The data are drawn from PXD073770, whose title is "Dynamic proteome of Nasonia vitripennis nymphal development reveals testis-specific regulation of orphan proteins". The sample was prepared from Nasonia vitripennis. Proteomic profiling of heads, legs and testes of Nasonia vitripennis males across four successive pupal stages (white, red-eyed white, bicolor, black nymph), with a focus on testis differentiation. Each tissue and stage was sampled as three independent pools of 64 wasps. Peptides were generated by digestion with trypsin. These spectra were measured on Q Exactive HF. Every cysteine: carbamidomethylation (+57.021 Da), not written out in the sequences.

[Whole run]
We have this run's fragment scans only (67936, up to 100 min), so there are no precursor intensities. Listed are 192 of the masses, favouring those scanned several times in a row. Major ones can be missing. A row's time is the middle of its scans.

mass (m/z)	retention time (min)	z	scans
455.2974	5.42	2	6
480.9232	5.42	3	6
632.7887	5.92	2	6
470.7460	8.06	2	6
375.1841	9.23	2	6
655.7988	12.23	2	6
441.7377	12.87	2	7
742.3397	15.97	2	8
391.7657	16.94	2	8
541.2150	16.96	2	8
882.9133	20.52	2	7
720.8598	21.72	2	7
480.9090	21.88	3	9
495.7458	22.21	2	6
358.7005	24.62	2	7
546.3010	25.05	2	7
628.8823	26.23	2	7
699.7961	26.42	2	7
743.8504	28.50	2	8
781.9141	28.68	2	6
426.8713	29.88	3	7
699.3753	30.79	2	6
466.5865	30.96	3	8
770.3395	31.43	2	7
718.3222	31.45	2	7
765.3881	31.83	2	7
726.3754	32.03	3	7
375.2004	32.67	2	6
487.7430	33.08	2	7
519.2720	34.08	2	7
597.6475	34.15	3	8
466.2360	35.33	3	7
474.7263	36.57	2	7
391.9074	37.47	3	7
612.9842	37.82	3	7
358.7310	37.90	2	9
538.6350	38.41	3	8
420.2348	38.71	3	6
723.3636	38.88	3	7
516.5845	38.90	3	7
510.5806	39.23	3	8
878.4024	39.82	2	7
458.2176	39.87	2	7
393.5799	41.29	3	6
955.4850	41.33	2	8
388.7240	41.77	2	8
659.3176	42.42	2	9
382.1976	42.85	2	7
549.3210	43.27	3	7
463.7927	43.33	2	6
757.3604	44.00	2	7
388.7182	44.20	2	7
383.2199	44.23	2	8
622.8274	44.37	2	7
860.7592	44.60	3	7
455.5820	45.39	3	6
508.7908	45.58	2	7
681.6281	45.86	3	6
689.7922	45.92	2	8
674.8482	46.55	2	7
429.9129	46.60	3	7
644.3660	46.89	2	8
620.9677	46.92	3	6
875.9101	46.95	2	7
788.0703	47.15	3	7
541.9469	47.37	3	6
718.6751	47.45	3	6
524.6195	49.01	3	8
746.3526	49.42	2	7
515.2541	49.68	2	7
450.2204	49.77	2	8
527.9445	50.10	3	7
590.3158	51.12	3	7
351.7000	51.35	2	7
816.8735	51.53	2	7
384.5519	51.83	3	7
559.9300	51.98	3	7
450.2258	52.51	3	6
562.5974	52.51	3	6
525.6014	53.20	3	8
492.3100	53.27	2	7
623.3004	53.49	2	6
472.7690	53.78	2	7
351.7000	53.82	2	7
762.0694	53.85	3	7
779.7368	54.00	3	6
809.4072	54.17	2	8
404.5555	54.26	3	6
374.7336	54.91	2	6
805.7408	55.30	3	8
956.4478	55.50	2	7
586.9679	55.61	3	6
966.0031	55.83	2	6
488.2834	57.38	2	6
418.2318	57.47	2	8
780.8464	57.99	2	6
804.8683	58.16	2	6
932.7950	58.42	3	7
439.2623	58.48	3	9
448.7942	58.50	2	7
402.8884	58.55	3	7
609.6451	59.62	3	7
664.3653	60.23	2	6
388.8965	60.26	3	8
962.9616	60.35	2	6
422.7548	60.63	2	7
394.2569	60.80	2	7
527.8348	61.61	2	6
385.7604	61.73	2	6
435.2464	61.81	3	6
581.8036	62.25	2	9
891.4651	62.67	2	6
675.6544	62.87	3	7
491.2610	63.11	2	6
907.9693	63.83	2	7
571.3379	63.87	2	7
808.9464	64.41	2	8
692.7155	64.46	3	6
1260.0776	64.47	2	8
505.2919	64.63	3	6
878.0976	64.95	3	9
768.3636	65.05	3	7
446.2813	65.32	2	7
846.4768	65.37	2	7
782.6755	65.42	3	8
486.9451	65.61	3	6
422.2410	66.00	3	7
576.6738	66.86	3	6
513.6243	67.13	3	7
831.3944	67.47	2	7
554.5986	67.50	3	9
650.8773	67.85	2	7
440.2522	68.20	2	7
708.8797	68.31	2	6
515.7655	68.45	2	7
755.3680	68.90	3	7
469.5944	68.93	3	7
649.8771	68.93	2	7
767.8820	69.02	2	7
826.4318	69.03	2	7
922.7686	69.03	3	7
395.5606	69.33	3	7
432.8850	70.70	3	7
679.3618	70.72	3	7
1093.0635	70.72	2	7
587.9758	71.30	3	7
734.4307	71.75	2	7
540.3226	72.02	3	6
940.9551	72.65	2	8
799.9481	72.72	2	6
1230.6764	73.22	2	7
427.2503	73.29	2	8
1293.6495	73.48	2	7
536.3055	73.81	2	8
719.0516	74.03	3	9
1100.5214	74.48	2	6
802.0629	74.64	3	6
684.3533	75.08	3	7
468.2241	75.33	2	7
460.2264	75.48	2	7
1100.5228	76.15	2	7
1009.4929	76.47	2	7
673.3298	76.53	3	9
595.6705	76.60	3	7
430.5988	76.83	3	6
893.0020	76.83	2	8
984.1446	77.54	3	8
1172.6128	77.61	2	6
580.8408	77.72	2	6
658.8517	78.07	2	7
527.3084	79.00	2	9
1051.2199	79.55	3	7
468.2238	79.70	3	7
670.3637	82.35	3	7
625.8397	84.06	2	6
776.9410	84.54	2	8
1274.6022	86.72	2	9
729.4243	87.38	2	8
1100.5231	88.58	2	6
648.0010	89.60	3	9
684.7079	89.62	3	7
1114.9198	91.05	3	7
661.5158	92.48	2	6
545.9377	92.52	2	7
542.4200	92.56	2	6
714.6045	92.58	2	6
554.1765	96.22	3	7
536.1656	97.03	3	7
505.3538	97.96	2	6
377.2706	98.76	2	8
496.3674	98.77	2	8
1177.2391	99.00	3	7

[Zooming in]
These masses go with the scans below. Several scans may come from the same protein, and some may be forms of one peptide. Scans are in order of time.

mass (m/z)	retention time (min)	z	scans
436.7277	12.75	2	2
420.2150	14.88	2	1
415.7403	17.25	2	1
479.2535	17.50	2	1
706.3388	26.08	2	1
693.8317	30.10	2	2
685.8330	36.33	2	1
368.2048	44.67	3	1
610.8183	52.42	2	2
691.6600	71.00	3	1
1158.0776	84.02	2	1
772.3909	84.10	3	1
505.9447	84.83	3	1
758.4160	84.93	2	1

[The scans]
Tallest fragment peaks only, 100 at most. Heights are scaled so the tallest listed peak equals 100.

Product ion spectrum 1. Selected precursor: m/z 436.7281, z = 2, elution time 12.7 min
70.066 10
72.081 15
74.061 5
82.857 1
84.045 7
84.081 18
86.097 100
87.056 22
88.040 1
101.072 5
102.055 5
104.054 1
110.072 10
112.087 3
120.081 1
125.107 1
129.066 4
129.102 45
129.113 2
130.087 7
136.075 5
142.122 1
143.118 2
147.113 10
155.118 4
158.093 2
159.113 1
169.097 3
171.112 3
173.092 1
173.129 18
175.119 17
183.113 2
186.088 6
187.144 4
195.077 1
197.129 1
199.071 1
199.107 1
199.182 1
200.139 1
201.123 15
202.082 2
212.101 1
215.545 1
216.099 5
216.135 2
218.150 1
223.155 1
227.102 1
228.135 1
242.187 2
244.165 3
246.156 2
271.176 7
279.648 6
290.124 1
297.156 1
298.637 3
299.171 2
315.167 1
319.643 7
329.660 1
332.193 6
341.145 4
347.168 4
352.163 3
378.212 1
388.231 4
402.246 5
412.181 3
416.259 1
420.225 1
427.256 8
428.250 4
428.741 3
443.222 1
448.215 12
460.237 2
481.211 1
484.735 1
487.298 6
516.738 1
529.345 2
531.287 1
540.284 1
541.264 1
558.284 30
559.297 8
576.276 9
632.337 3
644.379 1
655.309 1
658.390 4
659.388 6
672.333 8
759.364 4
Peak identities:
imm. L/I: 86.097
y1-H2O+: 129.102
y5+: 558.284
imm. N: 87.056
imm. K-NH3: 84.081
a2+: 173.129
b2+: 201.123
y1+: 147.113
imm. P: 70.066
y6+: 672.333
imm. E-H2O: 84.045
y1-NH3+: 130.087
y3+: 332.193
y5++: 279.648
imm. E: 102.055
internal-NPE: 341.145
y7+: 759.364
internal-PENA: 412.181
b2-H2O+: 183.113
y2-H2O+: 200.139
b3-H2O+: 297.156
b3+: 315.167
y2+: 218.150
b5+: 541.264
b6+: 655.309
y5-H2O+: 540.284
y4-H2O+: 443.222
Interpretation: LSNPENAK (0.99)
Probably co-isolated: AGGLQTGDR (2+), giving b2+ 129.066, y1+ 175.119, b3+ 186.088, b4+ 299.171, y3+ 347.168, y4+ 448.215, y5+ 576.276

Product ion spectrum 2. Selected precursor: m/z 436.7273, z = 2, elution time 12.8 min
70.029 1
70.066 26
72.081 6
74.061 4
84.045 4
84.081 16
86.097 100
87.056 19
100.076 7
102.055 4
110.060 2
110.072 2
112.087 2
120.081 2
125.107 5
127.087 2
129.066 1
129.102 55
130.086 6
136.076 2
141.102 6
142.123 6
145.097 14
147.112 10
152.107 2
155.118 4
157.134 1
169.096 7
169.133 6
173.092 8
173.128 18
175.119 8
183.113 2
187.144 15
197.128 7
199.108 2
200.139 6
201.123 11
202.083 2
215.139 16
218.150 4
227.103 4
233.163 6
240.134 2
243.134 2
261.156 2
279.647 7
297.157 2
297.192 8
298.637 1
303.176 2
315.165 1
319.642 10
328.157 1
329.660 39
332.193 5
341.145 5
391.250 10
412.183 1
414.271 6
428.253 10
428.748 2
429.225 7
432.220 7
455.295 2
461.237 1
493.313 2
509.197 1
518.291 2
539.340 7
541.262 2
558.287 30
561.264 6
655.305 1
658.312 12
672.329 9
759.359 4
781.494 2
The same precursor as scan 1 and at about the same time. Recurring here: that scan's b6+, y1+, y2+, y3+, y5+, y5++, y6+ and y7+.
Peak identities:
imm. L/I: 86.097
y1-H2O+: 129.102
y5+: 558.287
imm. P: 70.066
imm. N: 87.056
a2+: 173.128
imm. K-NH3: 84.081
b2+: 201.123
y1+: 147.112
y6+: 672.329
y5++: 279.647
y2-H2O+: 200.139
y1-NH3+: 130.086
internal-NPE: 341.145
y3+: 332.193
y2+: 218.150
y7+: 759.359
imm. E-H2O: 84.045
imm. E: 102.055
b2-H2O+: 183.113
b5+: 541.262
b3-H2O+: 297.157
b3+: 315.165
b6+: 655.305
y4+: 461.237
internal-PENA: 412.183
y6-NH3++: 328.157
Interpretation: LSNPENAK (0.99)

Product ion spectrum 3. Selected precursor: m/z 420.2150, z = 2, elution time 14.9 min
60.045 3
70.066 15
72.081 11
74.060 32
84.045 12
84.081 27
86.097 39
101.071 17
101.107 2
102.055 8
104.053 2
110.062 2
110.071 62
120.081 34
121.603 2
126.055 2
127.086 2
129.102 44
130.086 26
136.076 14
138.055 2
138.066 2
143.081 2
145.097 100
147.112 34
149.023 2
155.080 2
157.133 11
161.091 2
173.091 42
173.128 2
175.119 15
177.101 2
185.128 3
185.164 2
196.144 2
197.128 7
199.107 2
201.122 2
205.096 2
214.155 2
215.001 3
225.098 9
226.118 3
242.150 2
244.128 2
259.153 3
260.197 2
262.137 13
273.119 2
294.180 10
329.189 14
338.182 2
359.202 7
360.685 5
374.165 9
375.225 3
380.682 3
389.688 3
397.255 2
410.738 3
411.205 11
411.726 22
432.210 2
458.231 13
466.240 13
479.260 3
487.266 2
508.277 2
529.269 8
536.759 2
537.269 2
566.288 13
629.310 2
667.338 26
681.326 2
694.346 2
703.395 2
Peak identities:
a2+: 145.097
y1-H2O+: 129.102
b2+: 173.091
imm. F: 120.081
y1+: 147.112
a1+: 74.060
imm. K-NH3: 84.081
y6+: 667.338
y1-NH3+: 130.086
y5+: 566.288
precursor-H2O++: 411.205
y2+: 294.180
internal-ATSN: 374.165
y7-H2O++: 360.685
y4+: 479.260
imm. S: 60.045
imm. K: 101.107
internal-SNA: 273.119
b2-H2O+: 155.080
Interpretation: TATSNAFK (0.99)
Probably co-isolated: HSLQIDK (2+), giving b2+ 225.098, y2+ 262.137, b3+ 338.182, y3+ 375.225, b4+ 466.240, b6+ 694.346, y6+ 703.395

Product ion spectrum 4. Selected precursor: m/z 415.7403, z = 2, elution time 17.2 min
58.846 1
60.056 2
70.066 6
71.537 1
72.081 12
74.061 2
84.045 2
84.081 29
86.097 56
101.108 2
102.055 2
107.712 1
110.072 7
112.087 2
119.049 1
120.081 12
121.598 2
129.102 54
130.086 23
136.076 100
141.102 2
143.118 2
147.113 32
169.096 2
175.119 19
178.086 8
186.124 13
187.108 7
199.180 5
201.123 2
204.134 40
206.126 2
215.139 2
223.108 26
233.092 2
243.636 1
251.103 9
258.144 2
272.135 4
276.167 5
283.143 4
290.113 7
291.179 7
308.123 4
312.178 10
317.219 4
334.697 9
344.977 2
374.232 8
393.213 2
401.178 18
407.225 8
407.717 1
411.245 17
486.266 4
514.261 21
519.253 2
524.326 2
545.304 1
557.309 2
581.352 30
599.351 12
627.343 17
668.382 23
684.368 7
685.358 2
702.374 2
Peak identities:
imm. L/I: 86.097
y1-H2O+: 129.102
y2+: 204.134
y1+: 147.113
imm. K-NH3: 84.081
y1-NH3+: 130.086
b4+: 514.261
b3+: 401.178
b5+: 627.343
y2-H2O+: 186.124
a5+: 599.351
precursor-NH3++: 407.225
y2-NH3+: 187.108
b6+: 684.368
b2+: 272.135
y3+: 317.219
a4+: 486.266
imm. R-NH3: 112.087
imm. K: 101.108
imm. E-H2O: 84.045
imm. E: 102.055
Interpretation: RDEILGK (0.99)

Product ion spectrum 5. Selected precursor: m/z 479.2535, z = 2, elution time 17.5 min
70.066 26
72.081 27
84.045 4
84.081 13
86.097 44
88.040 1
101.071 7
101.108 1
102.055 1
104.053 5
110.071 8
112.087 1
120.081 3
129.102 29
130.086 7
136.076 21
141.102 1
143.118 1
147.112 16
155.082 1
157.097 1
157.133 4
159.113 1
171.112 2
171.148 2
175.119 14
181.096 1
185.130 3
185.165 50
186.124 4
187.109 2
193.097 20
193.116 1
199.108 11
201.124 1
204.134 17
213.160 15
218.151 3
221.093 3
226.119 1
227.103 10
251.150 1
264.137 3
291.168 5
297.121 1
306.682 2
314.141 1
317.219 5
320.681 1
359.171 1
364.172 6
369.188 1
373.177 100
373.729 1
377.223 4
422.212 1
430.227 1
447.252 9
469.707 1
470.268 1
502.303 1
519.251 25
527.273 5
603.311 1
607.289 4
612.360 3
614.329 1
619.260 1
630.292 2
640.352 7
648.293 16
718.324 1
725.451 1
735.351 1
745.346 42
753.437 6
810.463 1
Peak identities:
y6++: 373.177
a2+: 185.165
imm. L/I: 86.097
y6+: 745.346
imm. V: 72.081
imm. P: 70.066
y4+: 519.251
y5+: 648.293
b2+: 213.160
y1+: 175.119
internal-PE-CO: 199.108
internal-PE: 227.103
imm. Q: 101.071
y6-H2O++: 364.172
imm. E-H2O: 84.045
imm. E: 102.055
imm. R-NH3: 112.087
Interpretation: VLPESQER (0.50)

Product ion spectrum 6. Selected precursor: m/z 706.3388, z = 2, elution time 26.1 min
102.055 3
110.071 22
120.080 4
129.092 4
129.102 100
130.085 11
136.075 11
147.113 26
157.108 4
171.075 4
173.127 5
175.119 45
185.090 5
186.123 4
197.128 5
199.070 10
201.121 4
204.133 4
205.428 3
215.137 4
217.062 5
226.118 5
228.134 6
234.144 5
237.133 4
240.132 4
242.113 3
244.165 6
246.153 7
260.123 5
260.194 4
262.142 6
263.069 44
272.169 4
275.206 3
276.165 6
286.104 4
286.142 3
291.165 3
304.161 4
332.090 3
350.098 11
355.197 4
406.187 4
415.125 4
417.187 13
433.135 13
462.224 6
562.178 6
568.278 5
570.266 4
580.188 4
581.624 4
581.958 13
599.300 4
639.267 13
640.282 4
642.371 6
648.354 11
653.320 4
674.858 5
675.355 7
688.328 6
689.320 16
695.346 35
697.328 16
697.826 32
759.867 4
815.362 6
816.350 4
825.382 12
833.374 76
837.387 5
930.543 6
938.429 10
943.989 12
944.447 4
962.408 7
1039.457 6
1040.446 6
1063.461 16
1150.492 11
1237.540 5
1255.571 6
Peak identities:
y1+: 175.119
precursor-NH3++: 697.826
b7+: 697.328
b8+: 825.382
y11+: 1255.571
b6+: 568.278
b11+: 1237.540
y1-H2O+: 157.108
y2+: 304.161
y4-NH3+: 570.266
imm. E: 102.055
Interpretation: RGPAGEEQPWER (0.99)

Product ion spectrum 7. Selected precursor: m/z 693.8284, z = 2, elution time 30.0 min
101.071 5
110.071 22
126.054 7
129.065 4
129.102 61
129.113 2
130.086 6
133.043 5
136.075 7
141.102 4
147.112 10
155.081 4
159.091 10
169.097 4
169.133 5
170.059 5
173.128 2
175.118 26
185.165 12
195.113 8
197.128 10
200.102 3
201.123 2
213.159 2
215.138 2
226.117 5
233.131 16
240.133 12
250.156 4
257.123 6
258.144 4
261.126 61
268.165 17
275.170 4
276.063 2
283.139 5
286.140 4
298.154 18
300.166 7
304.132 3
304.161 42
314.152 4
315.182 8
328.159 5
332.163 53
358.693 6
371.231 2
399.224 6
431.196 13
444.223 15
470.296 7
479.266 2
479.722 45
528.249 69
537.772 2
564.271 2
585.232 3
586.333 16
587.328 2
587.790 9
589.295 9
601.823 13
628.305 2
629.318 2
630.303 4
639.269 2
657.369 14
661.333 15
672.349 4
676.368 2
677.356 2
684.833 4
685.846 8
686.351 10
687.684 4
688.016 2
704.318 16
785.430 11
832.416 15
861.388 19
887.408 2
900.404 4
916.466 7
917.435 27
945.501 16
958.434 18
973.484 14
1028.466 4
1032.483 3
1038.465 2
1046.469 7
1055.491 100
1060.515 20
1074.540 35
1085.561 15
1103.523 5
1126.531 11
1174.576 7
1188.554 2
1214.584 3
Peak identities:
y10+: 1055.491
y10++: 528.249
b2+: 261.126
b3+: 332.163
y9++: 479.722
y1+: 175.118
y8+: 861.388
y9+: 958.434
b3-CH4SO+: 268.165
a2+: 233.131
y8++: 431.196
y11+: 1126.531
b2-CH4SO+: 197.128
internal-PAG: 226.117
imm. C(cam): 133.043
b3-H2O+: 314.152
internal-AGA: 200.102
imm. R: 129.113
y10-NH3+: 1038.465
Interpretation: M(+15.99)LAPPPAGAECTR (0.90)
Probably co-isolated: VIKEPETEWQK (2+), giving y1+ 147.112, b2+ 213.159, y2+ 275.170, b4+ 470.296, y7+ 917.435, y8+ 1046.469, y9+ 1174.576

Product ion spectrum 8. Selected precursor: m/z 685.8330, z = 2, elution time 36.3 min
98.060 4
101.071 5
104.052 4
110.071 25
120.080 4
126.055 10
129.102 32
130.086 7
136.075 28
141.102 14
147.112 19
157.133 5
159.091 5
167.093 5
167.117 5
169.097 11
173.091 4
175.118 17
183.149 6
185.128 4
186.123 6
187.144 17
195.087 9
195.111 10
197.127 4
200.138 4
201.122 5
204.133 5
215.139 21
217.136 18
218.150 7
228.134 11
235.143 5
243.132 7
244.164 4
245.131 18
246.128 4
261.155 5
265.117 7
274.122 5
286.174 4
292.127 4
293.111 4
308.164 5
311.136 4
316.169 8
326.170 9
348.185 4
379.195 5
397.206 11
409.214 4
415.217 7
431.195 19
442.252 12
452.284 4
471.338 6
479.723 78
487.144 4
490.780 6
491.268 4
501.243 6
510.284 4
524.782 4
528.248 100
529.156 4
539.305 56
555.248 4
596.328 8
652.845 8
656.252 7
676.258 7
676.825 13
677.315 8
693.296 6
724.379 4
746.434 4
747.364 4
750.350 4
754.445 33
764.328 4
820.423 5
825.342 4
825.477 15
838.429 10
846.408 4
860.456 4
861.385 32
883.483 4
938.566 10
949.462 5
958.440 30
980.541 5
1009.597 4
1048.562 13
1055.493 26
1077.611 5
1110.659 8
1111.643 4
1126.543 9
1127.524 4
Compared with scan 7, this peptide measures about 15.99 Da lighter. The peaks in common include scan 7's y1+, y8+, y8++, y9+, y9++, y10+ and y10++. Shifted by that mass: that scan's b2+ to 245.131, b3+ to 316.169.
Peak identities:
y10++: 528.248
y9++: 479.723
y8+: 861.385
y9+: 958.440
y10+: 1055.493
y8++: 431.195
b2+: 245.131
a2+: 217.136
y1+: 175.118
precursor-H2O++: 676.825
precursor-NH3++: 677.315
b3+: 316.169
y6+: 693.296
y7+: 764.328
imm. M: 104.052
y11-NH3++: 555.248
Interpretation: MLAPPPAGAECTR (0.99)

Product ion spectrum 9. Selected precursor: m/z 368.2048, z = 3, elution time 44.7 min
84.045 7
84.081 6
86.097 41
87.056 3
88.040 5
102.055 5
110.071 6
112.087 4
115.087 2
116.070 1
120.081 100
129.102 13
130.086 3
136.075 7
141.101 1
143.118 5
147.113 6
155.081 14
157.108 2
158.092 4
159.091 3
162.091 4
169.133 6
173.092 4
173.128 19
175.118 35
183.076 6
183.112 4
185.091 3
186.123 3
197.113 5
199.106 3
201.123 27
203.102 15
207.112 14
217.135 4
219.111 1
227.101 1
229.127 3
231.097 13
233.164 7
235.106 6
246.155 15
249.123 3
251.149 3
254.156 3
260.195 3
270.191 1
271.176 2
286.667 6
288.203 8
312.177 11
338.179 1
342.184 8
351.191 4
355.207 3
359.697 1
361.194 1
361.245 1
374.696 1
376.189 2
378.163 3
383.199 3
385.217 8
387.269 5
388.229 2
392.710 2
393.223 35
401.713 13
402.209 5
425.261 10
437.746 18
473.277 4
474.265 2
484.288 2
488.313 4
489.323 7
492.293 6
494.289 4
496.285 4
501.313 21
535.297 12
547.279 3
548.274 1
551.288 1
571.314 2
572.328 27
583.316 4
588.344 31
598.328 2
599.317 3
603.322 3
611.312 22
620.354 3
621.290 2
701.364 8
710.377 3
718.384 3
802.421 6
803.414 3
Peak identities:
imm. F: 120.081
imm. L/I: 86.097
y1+: 175.118
y3+: 393.223
a2+: 201.123
b5+: 611.312
y7++: 437.746
y2+: 246.155
b3+: 385.217
y6-NH3+: 701.364
imm. E-H2O: 84.045
y4+: 492.293
a1+: 88.040
imm. E: 102.055
y3++: 197.113
y8++: 494.289
y1-NH3+: 158.092
internal-LRPE: 496.285
a5+: 583.316
imm. R-NH3: 112.087
y2-NH3+: 229.127
y6+: 718.384
b6+: 710.377
internal-PE-CO: 199.106
y5-H2O+: 603.322
internal-RPE: 383.199
y1-H2O+: 157.108
internal-FA: 219.111
internal-PE: 227.101
y6++: 359.697
internal-LR: 270.191
Interpretation: DLRPEVFAR (0.99)

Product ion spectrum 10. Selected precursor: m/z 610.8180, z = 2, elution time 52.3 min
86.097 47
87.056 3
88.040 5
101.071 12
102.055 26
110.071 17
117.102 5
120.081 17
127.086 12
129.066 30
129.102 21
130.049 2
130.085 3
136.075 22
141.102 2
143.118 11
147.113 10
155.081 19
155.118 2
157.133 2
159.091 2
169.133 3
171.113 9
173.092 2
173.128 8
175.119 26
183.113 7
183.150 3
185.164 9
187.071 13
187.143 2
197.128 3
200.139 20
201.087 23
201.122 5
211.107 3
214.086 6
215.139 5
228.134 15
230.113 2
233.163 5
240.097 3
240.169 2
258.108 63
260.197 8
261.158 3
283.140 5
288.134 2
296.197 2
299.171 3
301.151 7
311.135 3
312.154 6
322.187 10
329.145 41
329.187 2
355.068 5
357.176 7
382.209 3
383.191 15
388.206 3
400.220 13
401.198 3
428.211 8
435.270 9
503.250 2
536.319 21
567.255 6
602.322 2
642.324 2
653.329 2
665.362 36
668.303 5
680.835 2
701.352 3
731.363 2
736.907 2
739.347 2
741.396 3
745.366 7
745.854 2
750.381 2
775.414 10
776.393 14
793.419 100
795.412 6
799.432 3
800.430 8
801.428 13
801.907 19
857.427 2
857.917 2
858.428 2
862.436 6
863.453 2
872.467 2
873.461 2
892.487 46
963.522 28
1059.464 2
Peak identities:
y6+: 793.419
b3+: 258.108
imm. L/I: 86.097
y7+: 892.487
b4+: 329.145
y5+: 665.362
b2+: 129.066
y8+: 963.522
y1+: 175.119
imm. E: 102.055
internal-EA: 201.087
y4+: 536.319
internal-VQ-CO: 200.139
imm. F: 120.081
internal-VQ: 228.134
y6-NH3+: 776.393
a5+: 400.220
internal-GE: 187.071
a2+: 101.071
internal-AV-CO: 143.118
y6-H2O+: 775.414
y2+: 322.187
y3+: 435.270
internal-AV: 171.113
b5+: 428.211
internal-VQE: 357.176
a4+: 301.151
internal-TL: 215.139
internal-LF-CO: 233.163
y6-H2O++: 388.206
internal-TL-H2O: 197.128
internal-AVQ: 299.171
b3-H2O+: 240.097
b4-H2O+: 311.135
internal-LF: 261.158
internal-EA-CO: 173.092
a3+: 230.113
internal-TL-CO: 187.143
Interpretation: AGEAVQETLFR (0.99)

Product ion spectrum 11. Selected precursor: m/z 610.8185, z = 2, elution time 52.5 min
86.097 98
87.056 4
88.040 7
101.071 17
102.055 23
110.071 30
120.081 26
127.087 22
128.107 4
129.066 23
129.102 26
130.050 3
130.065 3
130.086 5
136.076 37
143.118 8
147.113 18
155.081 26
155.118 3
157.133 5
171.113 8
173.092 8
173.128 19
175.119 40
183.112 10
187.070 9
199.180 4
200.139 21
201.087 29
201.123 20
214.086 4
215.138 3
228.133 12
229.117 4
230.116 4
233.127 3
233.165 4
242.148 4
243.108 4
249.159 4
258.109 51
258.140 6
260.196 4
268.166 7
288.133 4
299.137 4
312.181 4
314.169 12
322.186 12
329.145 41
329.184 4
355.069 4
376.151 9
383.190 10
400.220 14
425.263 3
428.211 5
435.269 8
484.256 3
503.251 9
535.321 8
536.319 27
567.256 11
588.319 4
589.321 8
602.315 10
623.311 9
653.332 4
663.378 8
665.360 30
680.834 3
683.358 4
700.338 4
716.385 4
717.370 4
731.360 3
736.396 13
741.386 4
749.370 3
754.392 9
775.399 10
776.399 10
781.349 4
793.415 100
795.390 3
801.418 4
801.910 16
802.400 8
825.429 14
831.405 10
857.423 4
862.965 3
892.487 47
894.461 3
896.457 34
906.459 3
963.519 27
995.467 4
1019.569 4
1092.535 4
Same precursor as scan 10 and at about the same time. Recurring here: that scan's y1+, y2+, y3+, y4+, y5+, y6+, y7+ and y8+.
Peak identities:
y6+: 793.415
imm. L/I: 86.097
b3+: 258.109
y7+: 892.487
b4+: 329.145
y1+: 175.119
y5+: 665.360
internal-EA: 201.087
y8+: 963.519
y4+: 536.319
imm. F: 120.081
b2+: 129.066
imm. E: 102.055
internal-VQ-CO: 200.139
a2+: 101.071
a5+: 400.220
internal-VQ: 228.133
y2+: 322.186
y6-NH3+: 776.399
y6-H2O+: 775.399
internal-GE: 187.070
internal-EA-CO: 173.092
internal-AV: 171.113
internal-AV-CO: 143.118
y3+: 435.269
b5+: 428.211
a3+: 230.116
internal-TL: 215.138
Interpretation: AGEAVQETLFR (0.99)

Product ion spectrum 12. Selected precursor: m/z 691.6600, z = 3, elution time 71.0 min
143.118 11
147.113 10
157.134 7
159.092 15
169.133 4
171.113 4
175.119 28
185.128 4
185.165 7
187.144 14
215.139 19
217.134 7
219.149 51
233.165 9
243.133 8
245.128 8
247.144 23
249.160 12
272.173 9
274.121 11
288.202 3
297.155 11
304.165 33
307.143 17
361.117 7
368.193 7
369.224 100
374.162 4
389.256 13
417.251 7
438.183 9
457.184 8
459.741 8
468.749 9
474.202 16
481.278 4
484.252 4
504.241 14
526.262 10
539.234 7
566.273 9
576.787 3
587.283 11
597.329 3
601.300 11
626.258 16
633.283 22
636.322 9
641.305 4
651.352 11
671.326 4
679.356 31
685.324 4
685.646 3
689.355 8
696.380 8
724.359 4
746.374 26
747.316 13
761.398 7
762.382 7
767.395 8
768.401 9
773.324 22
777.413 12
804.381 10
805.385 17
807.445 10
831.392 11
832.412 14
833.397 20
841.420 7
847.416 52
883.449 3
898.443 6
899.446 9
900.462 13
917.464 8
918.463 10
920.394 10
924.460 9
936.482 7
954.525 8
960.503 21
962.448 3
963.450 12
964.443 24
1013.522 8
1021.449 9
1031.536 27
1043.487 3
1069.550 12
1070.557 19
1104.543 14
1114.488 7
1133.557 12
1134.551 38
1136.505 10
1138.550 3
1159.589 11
Peak identities:
b9-H2O+: 1134.551
b5+: 679.356
y6+: 773.324
y2+: 307.143
y5+: 626.258
y1+: 147.113
y7+: 920.394
b8++: 526.262
b6+: 807.445
y8+: 1021.449
y3+: 438.183
b7++: 468.749
b4+: 566.273
b7-H2O++: 459.741
b7+: 936.482
y4+: 539.234
b10-H2O++: 641.305
precursor-H2O+++: 685.324
precursor-NH3+++: 685.646
b9++: 576.787
Interpretation: FRDFLKEDTFFSTMCK isolated at M+1 (0.99)

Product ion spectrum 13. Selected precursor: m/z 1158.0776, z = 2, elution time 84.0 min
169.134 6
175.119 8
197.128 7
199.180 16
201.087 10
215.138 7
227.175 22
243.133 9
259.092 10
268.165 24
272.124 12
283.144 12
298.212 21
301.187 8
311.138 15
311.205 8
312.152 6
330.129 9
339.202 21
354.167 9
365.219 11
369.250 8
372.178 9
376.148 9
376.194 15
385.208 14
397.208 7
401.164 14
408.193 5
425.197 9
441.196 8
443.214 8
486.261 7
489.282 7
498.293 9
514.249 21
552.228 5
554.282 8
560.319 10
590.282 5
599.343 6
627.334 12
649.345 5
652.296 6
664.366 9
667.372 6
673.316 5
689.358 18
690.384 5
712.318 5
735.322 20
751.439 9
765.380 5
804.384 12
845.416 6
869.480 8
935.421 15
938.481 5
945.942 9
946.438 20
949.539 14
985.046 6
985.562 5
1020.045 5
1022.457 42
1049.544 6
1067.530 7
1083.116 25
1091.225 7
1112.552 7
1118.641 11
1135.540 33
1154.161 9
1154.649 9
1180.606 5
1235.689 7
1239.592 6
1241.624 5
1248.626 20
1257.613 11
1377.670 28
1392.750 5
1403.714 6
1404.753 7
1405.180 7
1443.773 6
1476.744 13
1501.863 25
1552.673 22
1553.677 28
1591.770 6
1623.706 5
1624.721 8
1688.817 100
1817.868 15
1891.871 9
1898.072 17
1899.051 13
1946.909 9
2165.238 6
Peak identities:
y16+: 1688.817
y10+: 1022.457
y11+: 1135.540
y13+: 1377.670
b2+: 227.175
b3+: 298.212
y12+: 1248.626
y7+: 689.358
a2+: 199.180
y4+: 376.194
y9+: 935.421
y17+: 1817.868
internal-IAAE: 385.208
internal-AAEE: 401.164
y14+: 1476.744
y8+: 804.384
internal-AAE: 272.124
b6+: 627.334
y6+: 560.319
b5+: 498.293
y18+: 1946.909
internal-AEE: 330.129
internal-PDVEI: 554.282
b4+: 369.250
y1+: 175.119
internal-EPDV: 441.196
b10+: 1067.530
y5+: 489.282
y15+: 1591.770
a6+: 599.343
b9+: 938.481
b11+: 1180.606
Interpretation: LIAAEEPDVEILSMDEALGSGR (0.99)
Probably co-isolated: ELEAFTGEQYAAPVAPVAEPPKFITQITDITK (3+), giving b2+ 243.133, b3+ 372.178, b4+ 443.214, b5+ 590.282, y13+ 1501.863, y17+ 1898.072

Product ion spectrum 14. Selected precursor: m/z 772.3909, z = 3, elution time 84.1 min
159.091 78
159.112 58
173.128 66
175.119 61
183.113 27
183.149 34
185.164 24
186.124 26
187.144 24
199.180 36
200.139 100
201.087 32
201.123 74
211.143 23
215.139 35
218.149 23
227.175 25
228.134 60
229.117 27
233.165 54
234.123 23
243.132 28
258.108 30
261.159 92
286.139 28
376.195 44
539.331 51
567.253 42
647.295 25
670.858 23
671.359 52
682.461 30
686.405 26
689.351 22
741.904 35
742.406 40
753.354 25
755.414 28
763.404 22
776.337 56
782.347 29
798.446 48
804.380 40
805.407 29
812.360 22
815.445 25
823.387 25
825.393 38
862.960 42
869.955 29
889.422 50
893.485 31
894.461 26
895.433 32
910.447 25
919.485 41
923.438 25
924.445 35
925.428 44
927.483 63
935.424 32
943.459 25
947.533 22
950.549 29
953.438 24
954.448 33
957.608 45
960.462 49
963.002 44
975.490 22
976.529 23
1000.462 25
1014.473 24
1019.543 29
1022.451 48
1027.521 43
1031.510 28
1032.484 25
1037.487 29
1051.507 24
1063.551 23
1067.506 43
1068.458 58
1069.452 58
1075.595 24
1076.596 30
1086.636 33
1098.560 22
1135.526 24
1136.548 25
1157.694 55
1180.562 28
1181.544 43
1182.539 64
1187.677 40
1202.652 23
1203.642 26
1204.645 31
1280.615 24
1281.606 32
The same neutral mass as scan 13, in a different charge state and at about the same time. Recurring here: that scan's b10+, y1+, y4+, y7+, y8+, y9+, y10+ and y11+.
Peak identities:
y1+: 175.119
y7-H2O+: 671.359
y10+: 1022.451
y4+: 376.195
b10+: 1067.506
y8+: 804.380
a2+: 199.180
y9+: 935.424
b2+: 227.175
y19-H2O++: 1000.462
y11+: 1135.526
y7+: 689.351
Interpretation: LIAAEEPDVEILSMDEALGSGR (0.90)

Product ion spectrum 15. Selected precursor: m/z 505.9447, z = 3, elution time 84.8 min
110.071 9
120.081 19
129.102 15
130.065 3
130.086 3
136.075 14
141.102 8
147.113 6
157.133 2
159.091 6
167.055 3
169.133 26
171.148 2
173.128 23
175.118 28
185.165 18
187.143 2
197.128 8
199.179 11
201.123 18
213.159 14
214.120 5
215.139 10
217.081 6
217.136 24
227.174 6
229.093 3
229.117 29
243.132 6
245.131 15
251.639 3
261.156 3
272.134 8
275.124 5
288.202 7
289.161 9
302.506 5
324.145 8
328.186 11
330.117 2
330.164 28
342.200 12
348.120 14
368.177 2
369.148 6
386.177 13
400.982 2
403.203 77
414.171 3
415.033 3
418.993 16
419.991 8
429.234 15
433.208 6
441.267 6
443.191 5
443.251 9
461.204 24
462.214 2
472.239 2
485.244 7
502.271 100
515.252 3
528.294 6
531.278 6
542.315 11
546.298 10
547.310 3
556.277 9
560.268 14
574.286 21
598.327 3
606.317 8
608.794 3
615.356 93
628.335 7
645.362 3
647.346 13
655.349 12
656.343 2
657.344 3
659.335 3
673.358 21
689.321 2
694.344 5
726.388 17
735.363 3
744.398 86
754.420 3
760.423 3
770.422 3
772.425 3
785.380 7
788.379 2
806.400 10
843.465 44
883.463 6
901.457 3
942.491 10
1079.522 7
Peak identities:
y4+: 502.271
y5+: 615.356
y6+: 744.398
y3+: 403.203
y7+: 843.465
internal-DL: 229.117
y1+: 175.118
internal-TDL: 330.164
a2+: 217.136
b4+: 461.204
b6+: 673.358
b5+: 574.286
internal-DL-CO: 201.123
internal-LV-CO: 185.165
y6-H2O+: 726.388
internal-TDLV: 429.234
b2+: 245.131
internal-MTD: 348.120
internal-LV: 213.159
y3-NH3+: 386.177
internal-VEL: 342.200
b6-H2O+: 655.349
internal-DLV: 328.186
internal-EL-CO: 215.139
y2+: 289.161
b5-H2O+: 556.277
y2-NH3+: 272.134
y4-NH3+: 485.244
internal-TD: 217.081
b8-H2O+: 883.463
internal-EL: 243.132
a4+: 433.208
internal-LVVE: 441.267
internal-VN: 214.120
b4-H2O+: 443.191
a6+: 645.362
y5-NH3+: 598.327
b7+: 772.425
internal-NN: 229.093
y4++: 251.639
b7-H2O+: 754.420
Interpretation: LMTDLVVELVNNR (0.99)

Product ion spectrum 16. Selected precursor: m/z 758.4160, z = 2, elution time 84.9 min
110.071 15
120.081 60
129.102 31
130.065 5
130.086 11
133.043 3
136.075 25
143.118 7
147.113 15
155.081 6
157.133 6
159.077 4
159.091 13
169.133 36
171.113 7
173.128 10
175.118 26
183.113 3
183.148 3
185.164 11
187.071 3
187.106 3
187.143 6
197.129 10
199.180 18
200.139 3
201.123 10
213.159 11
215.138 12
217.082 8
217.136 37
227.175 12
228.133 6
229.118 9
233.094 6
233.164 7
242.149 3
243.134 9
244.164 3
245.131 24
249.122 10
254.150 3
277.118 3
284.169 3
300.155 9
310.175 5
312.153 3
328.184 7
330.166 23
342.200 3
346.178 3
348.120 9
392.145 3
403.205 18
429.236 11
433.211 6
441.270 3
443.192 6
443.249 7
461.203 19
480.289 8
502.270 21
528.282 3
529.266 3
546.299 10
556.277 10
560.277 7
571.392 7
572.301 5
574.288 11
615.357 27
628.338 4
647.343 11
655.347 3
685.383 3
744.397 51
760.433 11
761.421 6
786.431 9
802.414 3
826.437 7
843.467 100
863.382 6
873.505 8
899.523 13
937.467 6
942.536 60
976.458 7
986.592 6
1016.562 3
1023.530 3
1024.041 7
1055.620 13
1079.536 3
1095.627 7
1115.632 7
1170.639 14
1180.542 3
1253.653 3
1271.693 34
The same neutral mass as scan 15, at another charge and at about the same time. The peaks in common include that scan's b4+, b5+, y1+, y3+, y4+, y5+, y6+ and y7+.
Peak identities:
y7+: 843.467
y8+: 942.536
y6+: 744.397
a2+: 217.136
y11+: 1271.693
y5+: 615.357
y1+: 175.118
b2+: 245.131
internal-TDL: 330.166
y4+: 502.270
b4+: 461.203
y3+: 403.205
y10+: 1170.639
y9+: 1055.620
internal-EL-CO: 215.138
internal-TDLV: 429.236
b5+: 574.288
internal-LV-CO: 185.164
internal-LV: 213.159
internal-DL-CO: 201.123
b5-H2O+: 556.277
internal-DL: 229.118
internal-EL: 243.134
internal-MTD: 348.120
internal-TD: 217.082
internal-DLV: 328.184
y7-NH3+: 826.437
a4+: 433.211
b4-H2O+: 443.192
internal-MT: 233.094
b6-H2O+: 655.347
internal-VEL: 342.200
b3+: 346.178
internal-TDL-H2O: 312.153
internal-LVVE: 441.270
Interpretation: LMTDLVVELVNNR (0.99)

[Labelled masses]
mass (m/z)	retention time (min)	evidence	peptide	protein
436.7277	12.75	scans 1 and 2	LSNPENAK	CHK kinase-like domain-containing protein (A0A7M7GAM1)
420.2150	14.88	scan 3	TATSNAFK	CHK kinase-like domain-containing protein (A0A7M7GAM1)
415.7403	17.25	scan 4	RDEILGK	CHK kinase-like domain-containing protein (A0A7M7GAM1)
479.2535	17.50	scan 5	VLPESQER (only a guess)	CHK kinase-like domain-containing protein (A0A7M7GAM1), if the peptide is right
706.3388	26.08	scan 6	RGPAGEEQPWER	CHK kinase-like domain-containing protein (A0A7M7GAM1)
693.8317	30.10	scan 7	M(+15.99)LAPPPAGAECTR	CHK kinase-like domain-containing protein (A0A7M7GAM1)
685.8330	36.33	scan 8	MLAPPPAGAECTR	CHK kinase-like domain-containing protein (A0A7M7GAM1)
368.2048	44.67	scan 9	DLRPEVFAR	CHK kinase-like domain-containing protein (A0A7M7GAM1)
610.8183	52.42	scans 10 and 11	AGEAVQETLFR	CHK kinase-like domain-containing protein (A0A7M7GAM1)
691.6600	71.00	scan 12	FRDFLKEDTFFSTMCK isolated at M+1	CHK kinase-like domain-containing protein (A0A7M7GAM1)
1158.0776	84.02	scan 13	LIAAEEPDVEILSMDEALGSGR	CHK kinase-like domain-containing protein (A0A7M7GAM1)
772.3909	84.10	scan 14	LIAAEEPDVEILSMDEALGSGR	CHK kinase-like domain-containing protein (A0A7M7GAM1)
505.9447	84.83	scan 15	LMTDLVVELVNNR	CHK kinase-like domain-containing protein (A0A7M7GAM1)
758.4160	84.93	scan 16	LMTDLVVELVNNR	CHK kinase-like domain-containing protein (A0A7M7GAM1)

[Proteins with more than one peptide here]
- Scans 1, 2, 3, 4, 6, 7, 8, 9, 10, 11, 12, 13, 14, 15 and 16: 10 peptides of CHK kinase-like domain-containing protein (A0A7M7GAM1). These scans cover residues 20-41, 59-70, 175-202, 215-222, 236-258 and 403-428 of its 430 residues. Scan 5 may belong here too.